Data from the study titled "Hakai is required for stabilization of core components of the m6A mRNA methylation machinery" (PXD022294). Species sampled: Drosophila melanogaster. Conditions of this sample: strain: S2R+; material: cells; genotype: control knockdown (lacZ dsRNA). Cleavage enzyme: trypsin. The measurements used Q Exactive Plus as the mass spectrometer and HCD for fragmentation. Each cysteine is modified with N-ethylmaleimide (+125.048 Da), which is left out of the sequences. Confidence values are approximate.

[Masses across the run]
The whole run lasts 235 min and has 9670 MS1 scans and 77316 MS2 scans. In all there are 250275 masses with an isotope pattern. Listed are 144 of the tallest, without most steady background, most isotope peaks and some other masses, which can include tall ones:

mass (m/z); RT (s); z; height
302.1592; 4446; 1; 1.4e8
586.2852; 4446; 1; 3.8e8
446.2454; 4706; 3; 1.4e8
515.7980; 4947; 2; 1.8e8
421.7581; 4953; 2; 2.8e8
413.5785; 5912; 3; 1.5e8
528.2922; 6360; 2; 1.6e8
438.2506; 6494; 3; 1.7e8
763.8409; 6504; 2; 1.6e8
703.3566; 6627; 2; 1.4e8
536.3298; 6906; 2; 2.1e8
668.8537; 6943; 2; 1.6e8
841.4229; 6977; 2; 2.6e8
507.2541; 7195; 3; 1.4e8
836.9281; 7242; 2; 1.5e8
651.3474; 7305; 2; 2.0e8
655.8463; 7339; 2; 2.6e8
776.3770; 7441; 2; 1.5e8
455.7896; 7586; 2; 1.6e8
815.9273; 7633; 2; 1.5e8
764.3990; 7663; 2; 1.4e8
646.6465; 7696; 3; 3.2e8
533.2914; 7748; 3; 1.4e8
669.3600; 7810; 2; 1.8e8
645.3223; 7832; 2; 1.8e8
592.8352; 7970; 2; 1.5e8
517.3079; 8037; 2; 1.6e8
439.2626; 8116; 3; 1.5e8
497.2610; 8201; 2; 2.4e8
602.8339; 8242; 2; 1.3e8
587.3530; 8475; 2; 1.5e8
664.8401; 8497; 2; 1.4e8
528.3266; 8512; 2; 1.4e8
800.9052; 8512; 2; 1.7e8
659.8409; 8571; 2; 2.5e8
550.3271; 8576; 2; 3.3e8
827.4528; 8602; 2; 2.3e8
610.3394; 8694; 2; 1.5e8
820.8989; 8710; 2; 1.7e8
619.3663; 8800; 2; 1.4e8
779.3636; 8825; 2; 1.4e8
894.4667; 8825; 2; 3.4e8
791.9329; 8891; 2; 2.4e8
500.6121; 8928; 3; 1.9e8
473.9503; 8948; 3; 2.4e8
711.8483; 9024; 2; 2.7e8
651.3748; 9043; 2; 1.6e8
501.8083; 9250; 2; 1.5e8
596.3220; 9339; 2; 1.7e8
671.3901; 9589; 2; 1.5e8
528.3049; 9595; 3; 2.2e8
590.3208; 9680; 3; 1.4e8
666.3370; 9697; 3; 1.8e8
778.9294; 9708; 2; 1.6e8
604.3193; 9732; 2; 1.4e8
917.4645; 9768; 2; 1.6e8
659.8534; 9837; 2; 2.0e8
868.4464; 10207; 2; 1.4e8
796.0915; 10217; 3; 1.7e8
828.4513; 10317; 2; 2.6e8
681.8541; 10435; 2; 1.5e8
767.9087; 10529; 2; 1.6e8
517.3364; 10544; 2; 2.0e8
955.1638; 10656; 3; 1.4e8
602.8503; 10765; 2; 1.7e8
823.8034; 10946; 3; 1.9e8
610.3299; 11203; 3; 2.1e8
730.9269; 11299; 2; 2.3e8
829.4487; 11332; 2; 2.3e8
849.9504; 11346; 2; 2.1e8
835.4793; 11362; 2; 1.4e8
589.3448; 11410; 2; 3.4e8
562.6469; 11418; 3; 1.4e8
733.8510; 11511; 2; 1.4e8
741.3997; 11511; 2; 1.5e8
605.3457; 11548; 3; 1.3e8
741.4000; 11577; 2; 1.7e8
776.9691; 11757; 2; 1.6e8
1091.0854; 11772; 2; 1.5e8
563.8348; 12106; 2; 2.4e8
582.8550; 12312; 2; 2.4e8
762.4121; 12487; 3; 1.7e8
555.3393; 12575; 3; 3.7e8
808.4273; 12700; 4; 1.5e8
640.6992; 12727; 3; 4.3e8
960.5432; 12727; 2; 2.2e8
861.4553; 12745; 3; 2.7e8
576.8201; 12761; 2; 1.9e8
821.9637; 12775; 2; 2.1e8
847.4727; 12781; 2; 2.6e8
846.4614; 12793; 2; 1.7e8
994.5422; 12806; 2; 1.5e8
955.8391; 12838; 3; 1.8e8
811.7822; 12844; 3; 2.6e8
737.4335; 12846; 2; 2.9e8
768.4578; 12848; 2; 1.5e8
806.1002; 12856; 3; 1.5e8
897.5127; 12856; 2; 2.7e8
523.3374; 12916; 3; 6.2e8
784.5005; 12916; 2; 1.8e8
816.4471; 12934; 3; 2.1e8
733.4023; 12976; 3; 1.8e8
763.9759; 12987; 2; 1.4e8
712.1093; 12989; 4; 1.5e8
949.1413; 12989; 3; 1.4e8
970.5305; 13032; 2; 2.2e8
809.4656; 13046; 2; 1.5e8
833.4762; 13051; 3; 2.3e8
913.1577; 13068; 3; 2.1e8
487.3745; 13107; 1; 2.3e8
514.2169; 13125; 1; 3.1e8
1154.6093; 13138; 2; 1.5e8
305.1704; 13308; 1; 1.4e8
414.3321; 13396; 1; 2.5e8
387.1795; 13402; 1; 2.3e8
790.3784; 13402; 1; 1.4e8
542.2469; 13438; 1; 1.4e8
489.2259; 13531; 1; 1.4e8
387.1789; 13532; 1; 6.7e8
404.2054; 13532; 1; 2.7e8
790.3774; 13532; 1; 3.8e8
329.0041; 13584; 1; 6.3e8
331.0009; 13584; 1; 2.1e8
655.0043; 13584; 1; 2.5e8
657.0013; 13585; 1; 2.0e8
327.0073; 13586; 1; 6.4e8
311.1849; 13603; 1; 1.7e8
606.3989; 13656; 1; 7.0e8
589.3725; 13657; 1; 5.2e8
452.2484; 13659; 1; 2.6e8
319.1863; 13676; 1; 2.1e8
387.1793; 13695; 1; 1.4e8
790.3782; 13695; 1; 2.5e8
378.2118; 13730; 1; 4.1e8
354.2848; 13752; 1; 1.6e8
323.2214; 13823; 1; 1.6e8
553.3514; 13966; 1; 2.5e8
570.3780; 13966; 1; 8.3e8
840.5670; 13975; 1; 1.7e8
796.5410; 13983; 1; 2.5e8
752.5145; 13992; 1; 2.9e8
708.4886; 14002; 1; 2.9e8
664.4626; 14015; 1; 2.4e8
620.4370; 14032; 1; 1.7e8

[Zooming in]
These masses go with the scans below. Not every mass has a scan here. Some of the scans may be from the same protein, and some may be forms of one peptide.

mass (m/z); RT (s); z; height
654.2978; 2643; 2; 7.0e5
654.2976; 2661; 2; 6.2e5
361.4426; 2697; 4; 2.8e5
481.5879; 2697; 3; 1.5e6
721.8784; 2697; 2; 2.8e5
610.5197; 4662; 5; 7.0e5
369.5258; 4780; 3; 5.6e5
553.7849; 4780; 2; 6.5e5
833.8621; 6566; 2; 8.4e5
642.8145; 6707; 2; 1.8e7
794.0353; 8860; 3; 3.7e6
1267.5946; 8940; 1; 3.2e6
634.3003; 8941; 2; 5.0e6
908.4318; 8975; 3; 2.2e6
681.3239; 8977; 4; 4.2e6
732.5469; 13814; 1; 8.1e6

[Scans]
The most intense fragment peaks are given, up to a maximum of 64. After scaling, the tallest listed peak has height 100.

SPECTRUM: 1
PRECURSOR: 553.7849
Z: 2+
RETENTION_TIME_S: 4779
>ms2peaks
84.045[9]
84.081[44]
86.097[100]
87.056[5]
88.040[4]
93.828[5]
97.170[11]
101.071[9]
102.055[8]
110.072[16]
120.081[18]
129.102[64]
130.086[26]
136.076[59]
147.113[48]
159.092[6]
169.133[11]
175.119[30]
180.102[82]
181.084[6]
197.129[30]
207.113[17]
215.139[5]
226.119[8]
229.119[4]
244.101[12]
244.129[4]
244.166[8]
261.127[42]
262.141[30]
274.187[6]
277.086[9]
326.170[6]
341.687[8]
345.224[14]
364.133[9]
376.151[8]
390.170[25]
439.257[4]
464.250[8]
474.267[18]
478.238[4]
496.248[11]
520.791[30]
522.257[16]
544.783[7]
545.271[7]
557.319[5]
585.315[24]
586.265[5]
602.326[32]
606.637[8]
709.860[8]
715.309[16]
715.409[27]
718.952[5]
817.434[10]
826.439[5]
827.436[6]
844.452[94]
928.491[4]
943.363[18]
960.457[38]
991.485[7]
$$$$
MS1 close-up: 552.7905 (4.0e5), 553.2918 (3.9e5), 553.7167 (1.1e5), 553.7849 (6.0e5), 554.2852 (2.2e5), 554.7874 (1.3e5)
Top candidate: WRELPYDK [confident, 99%]
Explained peaks:
  147.113 y1
  262.141 y2
  522.257 y4
  585.315 b4
  341.687 b5++
  960.457 b7
  129.102 y1-H2O
  130.086 y1-NH3
  244.129 y2-H2O
  557.319 a4
  544.783 precursor-H2O++
  545.271 precursor-NH3++
  376.151 int. PYD
  84.045 imm. E-H2O
  84.081 imm. K-NH3
  86.097 imm. L/I
  88.040 imm. D
  102.055 imm. E
  136.076 imm. Y
  159.092 imm. W
Further peaks fit a co-eluting peptide: LM(ox)ELQEAVR [z=2] - y1 175.119, b2 261.127, y2 274.187, y3 345.224, b3 390.170, y4 474.267, y5 602.326, y6 715.409, y7 844.452, y8 991.485

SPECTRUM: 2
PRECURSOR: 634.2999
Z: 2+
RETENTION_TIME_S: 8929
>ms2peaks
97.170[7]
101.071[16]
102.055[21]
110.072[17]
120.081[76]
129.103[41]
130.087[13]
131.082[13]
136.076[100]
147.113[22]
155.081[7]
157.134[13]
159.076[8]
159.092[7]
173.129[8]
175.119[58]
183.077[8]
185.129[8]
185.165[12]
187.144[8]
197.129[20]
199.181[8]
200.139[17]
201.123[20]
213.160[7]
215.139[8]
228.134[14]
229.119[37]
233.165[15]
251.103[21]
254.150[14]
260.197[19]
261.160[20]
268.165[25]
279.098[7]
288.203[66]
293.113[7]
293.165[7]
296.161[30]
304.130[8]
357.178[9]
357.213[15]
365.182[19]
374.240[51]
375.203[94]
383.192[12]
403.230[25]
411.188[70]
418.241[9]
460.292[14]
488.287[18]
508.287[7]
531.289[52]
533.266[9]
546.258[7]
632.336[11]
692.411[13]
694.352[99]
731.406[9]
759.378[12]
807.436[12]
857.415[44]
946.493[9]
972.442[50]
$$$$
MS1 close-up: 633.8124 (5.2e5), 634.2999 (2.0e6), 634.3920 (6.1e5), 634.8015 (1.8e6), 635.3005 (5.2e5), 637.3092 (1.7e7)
Top candidate: (pyro)-QAIDYYQDLR [confident, 99%]
Explained peaks:
  175.119 y1
  288.203 y2
  403.230 y3
  531.289 y4
  694.352 y5
  857.415 y6
  972.442 y7
  183.077 b2
  296.161 b3
  411.188 b4
  155.081 a2
  268.165 a3
  383.192 a4
  157.134 int. AI-CO
  185.129 int. AI
  201.123 int. ID-CO
  229.119 int. ID
  251.103 int. DY-CO
  279.098 int. DY
  357.178 int. QDL
  101.071 imm. Q
  136.076 imm. Y

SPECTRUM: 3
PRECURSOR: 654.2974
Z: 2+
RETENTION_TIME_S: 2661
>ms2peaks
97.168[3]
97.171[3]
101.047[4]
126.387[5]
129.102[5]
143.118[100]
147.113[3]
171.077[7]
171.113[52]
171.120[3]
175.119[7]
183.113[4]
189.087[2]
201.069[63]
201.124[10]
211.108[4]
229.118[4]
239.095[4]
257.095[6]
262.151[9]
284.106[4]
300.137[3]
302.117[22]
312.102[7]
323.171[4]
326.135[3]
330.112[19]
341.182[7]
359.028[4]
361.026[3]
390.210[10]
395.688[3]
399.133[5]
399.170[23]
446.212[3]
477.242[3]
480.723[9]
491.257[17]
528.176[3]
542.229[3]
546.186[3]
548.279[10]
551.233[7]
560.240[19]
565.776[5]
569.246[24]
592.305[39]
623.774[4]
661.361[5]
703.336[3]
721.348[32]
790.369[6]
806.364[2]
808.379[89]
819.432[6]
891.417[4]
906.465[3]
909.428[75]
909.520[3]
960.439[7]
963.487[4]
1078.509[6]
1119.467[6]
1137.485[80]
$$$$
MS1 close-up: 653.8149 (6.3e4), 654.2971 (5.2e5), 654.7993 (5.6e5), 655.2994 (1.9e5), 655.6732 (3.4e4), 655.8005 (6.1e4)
Top candidate: AVCTSETTQSR [confident, 99%]
Explained peaks:
  175.119 y1
  262.151 y2
  390.210 y3
  491.257 y4
  592.305 y5
  721.348 y6
  808.379 y7
  909.428 y8
  1137.485 y9
  569.246 y9++
  171.113 b2
  399.170 b3
  703.336 y6-H2O
  790.369 y7-H2O
  395.688 y7-H2O++
  891.417 y8-H2O
  446.212 y8-H2O++
  1119.467 y9-H2O
  560.240 y9-H2O++
  143.118 a2
  171.077 int. TS-H2O
  189.087 int. TS
  302.117 int. CT-CO
  312.102 int. CT-H2O
  330.112 int. CT
  546.186 int. CTSE

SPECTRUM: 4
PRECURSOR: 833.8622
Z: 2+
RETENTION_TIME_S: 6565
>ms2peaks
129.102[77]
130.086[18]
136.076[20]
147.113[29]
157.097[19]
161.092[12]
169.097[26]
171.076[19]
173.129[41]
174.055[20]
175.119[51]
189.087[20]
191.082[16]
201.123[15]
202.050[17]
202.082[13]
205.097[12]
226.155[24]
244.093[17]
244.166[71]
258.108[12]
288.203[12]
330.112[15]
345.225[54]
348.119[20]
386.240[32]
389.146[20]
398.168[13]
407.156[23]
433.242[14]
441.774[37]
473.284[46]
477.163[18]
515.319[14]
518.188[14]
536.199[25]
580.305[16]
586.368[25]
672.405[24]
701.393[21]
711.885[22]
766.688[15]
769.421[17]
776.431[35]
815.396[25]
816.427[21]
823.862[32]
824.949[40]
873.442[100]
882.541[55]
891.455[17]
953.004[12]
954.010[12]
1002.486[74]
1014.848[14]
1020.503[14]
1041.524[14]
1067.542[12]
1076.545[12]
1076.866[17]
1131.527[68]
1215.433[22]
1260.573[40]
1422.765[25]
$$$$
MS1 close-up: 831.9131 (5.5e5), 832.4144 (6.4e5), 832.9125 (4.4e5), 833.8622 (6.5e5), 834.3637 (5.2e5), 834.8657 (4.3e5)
Top candidate: STW(diox)EEEGDDIQGLR [probable, 90%]
Explained peaks:
  175.119 y1
  288.203 y2
  345.225 y3
  473.284 y4
  586.368 y5
  701.393 y6
  816.427 y7
  873.442 y8
  1002.486 y9
  1131.527 y10
  1260.573 y11
  189.087 b2
  407.156 b3
  536.199 b4
  171.076 b2-H2O
  389.146 b3-H2O
  518.188 b4-H2O
  161.092 a2
  477.163 int. W(diox)EE

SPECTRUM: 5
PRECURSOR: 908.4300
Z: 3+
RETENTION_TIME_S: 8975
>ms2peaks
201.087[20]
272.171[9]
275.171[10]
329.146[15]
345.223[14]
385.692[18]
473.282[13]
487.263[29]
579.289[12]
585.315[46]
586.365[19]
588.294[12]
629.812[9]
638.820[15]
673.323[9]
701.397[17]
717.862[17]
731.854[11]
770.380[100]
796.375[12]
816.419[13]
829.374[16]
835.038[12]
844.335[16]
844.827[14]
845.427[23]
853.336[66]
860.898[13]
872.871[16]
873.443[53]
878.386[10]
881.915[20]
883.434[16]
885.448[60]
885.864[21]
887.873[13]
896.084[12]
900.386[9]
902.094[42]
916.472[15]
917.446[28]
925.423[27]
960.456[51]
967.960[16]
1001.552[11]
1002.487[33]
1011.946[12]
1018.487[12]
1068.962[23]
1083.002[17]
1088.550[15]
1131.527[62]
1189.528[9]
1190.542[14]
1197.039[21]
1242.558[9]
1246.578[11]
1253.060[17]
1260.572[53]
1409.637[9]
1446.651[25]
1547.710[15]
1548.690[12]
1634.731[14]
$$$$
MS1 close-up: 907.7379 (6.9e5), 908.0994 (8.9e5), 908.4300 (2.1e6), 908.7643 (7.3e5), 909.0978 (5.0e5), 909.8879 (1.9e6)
Top candidate: WRELPYDKSTWEEEGDDIQGLR at M+1 [confident, 99%]
Explained peaks:
  345.223 y3
  473.282 y4
  586.365 y5
  701.397 y6
  816.419 y7
  873.443 y8
  1002.487 y9
  1131.527 y10
  1260.572 y11
  1446.651 y12
  1547.710 y13
  1634.731 y14
  881.915 y15++
  1190.542 y20++
  585.315 b4
  845.427 b6
  960.456 b7
  1088.550 b8
  588.294 b9++
  638.820 b10++
  731.854 b11++
  796.375 b12++
  860.898 b13++
  925.423 b14++
  1068.962 b17++
  1189.528 b19++
  1242.558 y11-H2O
  1011.946 y17-H2O++
  579.289 b9-H2O++
  629.812 b10-H2O++
  902.094 precursor-H2O+++

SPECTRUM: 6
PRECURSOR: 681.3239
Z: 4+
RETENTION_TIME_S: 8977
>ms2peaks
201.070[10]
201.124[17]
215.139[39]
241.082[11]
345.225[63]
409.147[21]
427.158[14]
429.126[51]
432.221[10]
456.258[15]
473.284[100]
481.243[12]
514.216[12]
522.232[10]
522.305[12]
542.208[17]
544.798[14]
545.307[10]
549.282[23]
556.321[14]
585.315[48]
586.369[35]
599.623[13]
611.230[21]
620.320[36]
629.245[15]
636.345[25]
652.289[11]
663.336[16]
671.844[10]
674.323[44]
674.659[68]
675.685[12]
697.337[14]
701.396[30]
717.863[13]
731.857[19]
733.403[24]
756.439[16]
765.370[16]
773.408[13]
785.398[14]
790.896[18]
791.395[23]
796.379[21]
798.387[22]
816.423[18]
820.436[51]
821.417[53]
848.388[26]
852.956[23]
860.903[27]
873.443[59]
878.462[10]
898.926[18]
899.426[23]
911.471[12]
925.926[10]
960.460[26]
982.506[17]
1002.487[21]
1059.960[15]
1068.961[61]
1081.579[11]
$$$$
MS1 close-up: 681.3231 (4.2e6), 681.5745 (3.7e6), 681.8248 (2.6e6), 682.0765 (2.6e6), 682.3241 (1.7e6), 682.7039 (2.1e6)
Against scan 4, this peptide measures about 1055.56 Da heavier. Recurring here: scan 4's y3, y4, y5, y6, y7, y8 and y9.
Top candidate: WRELPYDKSTWEEEGDDIQGLR [confident, 99%]
Explained peaks:
  345.225 y3
  473.284 y4
  586.369 y5
  701.396 y6
  816.423 y7
  873.443 y8
  1002.487 y9
  585.315 b4
  960.460 b7
  731.857 b11++
  796.379 b12++
  860.903 b13++
  1068.961 b17++
  456.258 y4-NH3
  1059.960 b17-H2O++

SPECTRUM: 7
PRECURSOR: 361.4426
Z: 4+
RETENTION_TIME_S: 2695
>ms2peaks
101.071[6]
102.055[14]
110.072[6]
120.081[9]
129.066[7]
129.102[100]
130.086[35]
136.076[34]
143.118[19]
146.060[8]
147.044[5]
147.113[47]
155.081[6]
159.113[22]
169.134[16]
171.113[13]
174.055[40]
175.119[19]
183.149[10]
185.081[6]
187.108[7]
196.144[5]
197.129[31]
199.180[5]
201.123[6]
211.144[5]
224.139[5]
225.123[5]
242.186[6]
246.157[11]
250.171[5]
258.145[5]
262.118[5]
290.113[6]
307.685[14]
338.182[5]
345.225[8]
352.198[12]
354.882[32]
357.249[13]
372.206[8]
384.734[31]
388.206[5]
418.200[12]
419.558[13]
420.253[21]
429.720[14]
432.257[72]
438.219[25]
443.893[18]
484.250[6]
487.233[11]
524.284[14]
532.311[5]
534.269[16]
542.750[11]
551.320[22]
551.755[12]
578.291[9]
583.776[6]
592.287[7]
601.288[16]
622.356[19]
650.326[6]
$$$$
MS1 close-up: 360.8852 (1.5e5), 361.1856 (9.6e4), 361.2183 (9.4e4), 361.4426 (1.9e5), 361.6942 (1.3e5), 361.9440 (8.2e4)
Top candidate: LKVEDDEDRPVK [confident, 99%]
Explained peaks:
  147.113 y1
  250.171 y4++
  307.685 y5++
  372.206 y6++
  429.720 y7++
  487.233 y8++
  551.755 y9++
  601.288 y10++
  443.893 y11+++
  242.186 b2
  129.102 y1-H2O
  130.086 y1-NH3
  542.750 y9-H2O++
  592.287 y10-H2O++
  102.055 imm. E

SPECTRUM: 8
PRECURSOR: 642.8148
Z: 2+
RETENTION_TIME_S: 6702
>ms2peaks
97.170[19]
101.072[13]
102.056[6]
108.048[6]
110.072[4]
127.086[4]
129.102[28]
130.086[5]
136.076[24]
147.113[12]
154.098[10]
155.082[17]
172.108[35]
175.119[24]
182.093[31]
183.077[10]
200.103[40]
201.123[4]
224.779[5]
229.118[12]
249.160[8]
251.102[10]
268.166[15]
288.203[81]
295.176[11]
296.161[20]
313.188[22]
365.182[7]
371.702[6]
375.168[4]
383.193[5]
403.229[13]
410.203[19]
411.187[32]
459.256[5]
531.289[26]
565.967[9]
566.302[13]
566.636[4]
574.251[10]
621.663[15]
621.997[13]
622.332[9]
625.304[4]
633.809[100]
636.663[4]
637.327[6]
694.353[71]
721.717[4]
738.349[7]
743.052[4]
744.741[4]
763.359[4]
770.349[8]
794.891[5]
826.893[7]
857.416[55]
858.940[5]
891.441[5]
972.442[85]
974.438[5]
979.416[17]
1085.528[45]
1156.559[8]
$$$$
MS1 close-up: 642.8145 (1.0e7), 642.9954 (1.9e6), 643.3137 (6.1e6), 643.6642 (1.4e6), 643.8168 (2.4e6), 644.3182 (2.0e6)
Compared with scan 2, this peptide measures about 17.03 Da heavier. Shared peaks include that scan's y1, y2, y3, y4, y5, y6 and y7. Shifted by that mass: that scan's b2 to 200.103, b3 to 313.188.
Top candidate: QAIDYYQDLR [confident, 99%]
Explained peaks:
  175.119 y1
  288.203 y2
  403.229 y3
  531.289 y4
  694.353 y5
  857.416 y6
  972.442 y7
  1085.528 y8
  1156.559 y9
  200.103 b2
  313.188 b3
  182.093 b2-H2O
  183.077 b2-NH3
  295.176 b3-H2O
  296.161 b3-NH3
  410.203 b4-H2O
  411.187 b4-NH3
  574.251 b5-NH3
  979.416 b8-H2O
  101.072 a1
  172.108 a2
  633.809 precursor-H2O++
  201.123 int. ID-CO
  229.118 int. ID
  136.076 imm. Y

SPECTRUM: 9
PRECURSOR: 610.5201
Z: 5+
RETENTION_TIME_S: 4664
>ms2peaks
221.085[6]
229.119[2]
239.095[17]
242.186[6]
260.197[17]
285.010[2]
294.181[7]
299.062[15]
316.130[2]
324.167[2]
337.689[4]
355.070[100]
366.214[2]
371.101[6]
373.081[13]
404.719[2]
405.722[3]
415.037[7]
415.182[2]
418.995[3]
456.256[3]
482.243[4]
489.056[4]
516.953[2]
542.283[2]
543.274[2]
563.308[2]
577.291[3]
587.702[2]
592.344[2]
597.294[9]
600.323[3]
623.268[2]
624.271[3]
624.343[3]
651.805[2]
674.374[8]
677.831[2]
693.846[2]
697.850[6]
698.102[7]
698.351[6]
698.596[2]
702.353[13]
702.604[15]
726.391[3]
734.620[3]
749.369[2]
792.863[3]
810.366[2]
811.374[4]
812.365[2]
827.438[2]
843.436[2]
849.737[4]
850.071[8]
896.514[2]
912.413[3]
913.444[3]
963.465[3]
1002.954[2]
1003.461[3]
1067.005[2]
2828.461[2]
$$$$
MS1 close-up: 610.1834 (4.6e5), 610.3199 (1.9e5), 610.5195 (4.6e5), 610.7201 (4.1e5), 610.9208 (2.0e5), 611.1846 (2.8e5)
Top candidate: LKVEDDEDRPVKHYTPPPEKPTTDLK at M+1 [possible, 60%]
Explained peaks:
  260.197 y2
  674.374 y6
  337.689 y6++
  563.308 y10++
  587.702 y25^5
  242.186 b2
  913.444 b15++
  749.369 b19+++
  811.374 b7-H2O
  812.365 b7-NH3

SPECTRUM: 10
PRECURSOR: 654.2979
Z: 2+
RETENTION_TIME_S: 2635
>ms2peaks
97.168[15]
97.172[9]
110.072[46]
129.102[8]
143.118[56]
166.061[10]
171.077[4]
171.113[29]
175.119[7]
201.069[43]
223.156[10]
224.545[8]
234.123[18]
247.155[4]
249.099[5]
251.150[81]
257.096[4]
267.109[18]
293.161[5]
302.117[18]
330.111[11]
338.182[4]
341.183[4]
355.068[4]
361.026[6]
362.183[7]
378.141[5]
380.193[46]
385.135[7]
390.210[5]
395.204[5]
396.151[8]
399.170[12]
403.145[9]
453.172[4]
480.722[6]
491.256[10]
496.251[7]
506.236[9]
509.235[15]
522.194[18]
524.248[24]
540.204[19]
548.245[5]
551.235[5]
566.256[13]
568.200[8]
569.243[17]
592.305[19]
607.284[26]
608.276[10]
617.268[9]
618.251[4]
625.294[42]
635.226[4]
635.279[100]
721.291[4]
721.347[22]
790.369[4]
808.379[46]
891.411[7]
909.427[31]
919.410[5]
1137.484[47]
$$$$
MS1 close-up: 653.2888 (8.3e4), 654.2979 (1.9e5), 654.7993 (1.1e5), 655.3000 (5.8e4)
The same precursor as scan 3 and at about the same time. Recurring here: scan 3's y3, y4, y5, y6, y7, y8, y9 and y9++.
Top candidate: AVCTSETTQSR [confident, 99%]
Explained peaks:
  175.119 y1
  390.210 y3
  491.256 y4
  592.305 y5
  721.347 y6
  808.379 y7
  909.427 y8
  1137.484 y9
  569.243 y9++
  171.113 b2
  399.170 b3
  790.369 y7-H2O
  891.411 y8-H2O
  143.118 a2

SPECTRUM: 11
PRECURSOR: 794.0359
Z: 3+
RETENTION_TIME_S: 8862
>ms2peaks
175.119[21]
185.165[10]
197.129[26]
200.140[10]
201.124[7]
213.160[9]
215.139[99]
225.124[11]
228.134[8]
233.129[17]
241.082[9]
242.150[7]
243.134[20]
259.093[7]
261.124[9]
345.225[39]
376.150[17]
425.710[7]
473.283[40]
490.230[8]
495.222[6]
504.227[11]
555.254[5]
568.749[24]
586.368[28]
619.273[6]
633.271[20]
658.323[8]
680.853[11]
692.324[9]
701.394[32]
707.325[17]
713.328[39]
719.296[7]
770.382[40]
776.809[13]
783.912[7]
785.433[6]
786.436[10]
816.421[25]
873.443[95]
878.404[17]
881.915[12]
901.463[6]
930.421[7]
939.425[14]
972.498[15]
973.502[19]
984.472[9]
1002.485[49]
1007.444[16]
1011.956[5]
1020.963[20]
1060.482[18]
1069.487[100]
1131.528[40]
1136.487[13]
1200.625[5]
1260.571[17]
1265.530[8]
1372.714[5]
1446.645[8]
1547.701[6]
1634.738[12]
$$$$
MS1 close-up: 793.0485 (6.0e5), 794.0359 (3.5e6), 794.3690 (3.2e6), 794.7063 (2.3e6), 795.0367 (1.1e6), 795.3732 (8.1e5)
Compared with scan 6, the neutral mass is about 342.18 Da lighter. Shared peaks include scan 6's y3, y4, y5, y6, y7, y8 and y9. Moved by the same mass: that scan's b4 to 243.134 (b2 here).
Top candidate: ELPYDKSTWEEEGDDIQGLR [confident, 99%]
Explained peaks:
  175.119 y1
  345.225 y3
  473.283 y4
  586.368 y5
  701.394 y6
  816.421 y7
  873.443 y8
  1002.485 y9
  1131.528 y10
  1260.571 y11
  1446.645 y12
  1547.701 y13
  1634.738 y14
  881.915 y15++
  939.425 y16++
  1020.963 y17++
  1069.487 y18++
  713.328 y18+++
  243.134 b2
  984.472 y9-H2O
  930.421 y16-H2O++
  1011.956 y17-H2O++
  1060.482 y18-H2O++
  225.124 b2-H2O
  215.139 a2
  233.129 int. PY-CO
  241.082 int. EE-H2O
  242.150 int. IQ
  259.093 int. EE
  261.124 int. PY
  376.150 int. PYD
  692.324 int. PYDKST

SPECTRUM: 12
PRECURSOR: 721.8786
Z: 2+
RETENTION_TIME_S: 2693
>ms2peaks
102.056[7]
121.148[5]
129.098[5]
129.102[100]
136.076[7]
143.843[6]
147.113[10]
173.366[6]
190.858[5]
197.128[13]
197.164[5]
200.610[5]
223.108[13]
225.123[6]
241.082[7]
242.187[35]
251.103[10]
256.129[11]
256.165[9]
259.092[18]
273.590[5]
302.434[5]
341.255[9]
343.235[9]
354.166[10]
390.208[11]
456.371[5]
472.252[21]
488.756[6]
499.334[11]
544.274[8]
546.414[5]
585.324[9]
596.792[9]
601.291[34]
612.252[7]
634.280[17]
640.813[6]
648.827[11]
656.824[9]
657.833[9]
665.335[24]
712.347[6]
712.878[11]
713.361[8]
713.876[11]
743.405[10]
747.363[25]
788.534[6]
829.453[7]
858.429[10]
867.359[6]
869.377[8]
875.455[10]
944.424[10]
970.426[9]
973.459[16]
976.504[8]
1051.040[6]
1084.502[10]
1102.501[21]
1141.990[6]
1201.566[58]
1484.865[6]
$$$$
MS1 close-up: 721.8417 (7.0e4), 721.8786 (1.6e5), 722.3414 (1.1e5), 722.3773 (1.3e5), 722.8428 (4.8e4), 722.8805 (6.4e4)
The same neutral mass as scan 7, in a different charge state and at about the same time. Shared peaks include that scan's b2, y1 and y10++.
Top candidate: LKVEDDEDRPVK [confident, 99%]
Explained peaks:
  147.113 y1
  343.235 y3
  499.334 y4
  743.405 y6
  858.429 y7
  973.459 y8
  1102.501 y9
  1201.566 y10
  601.291 y10++
  665.335 y11++
  242.187 b2
  341.255 b3
  585.324 b5
  944.424 b8
  648.827 b11++
  129.102 y1-H2O
  1084.502 y9-H2O
  656.824 y11-NH3++
  712.878 precursor-H2O++
  713.361 precursor-NH3++
  102.056 imm. E

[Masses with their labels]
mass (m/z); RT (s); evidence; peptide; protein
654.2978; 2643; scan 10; AVCTSETTQSR; Mi-2
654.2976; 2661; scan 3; AVCTSETTQSR; Mi-2
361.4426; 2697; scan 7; LKVEDDEDRPVK; Mi-2
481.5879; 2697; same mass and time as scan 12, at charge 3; LKVEDDEDRPVK; Mi-2
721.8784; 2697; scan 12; LKVEDDEDRPVK; Mi-2
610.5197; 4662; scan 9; LKVEDDEDRPVKHYTPPPEKPTTDLK at M+1 (uncertain); Mi-2, if the peptide is right
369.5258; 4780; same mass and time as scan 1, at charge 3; WRELPYDK; Mi-2
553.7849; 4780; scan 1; WRELPYDK; Mi-2
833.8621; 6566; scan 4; STW(diox)EEEGDDIQGLR; Mi-2
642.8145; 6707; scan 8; QAIDYYQDLR; Mi-2
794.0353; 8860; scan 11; ELPYDKSTWEEEGDDIQGLR; Mi-2
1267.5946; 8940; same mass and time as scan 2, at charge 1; (pyro)-QAIDYYQDLR; Mi-2
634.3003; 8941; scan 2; (pyro)-QAIDYYQDLR; Mi-2
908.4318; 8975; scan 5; WRELPYDKSTWEEEGDDIQGLR at M+1; Mi-2
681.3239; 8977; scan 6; WRELPYDKSTWEEEGDDIQGLR; Mi-2
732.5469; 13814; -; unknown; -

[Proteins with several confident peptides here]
- Scans 1, 2, 3, 4, 5, 6, 7, 8, 10, 11 and 12: 7 peptides of Chromodomain-helicase-DNA-binding protein Mi-2 homolog (Mi-2, O97159). These scans cover residues 634-676 and 688-699 of its 1982 residues. Scan 9 may belong here too.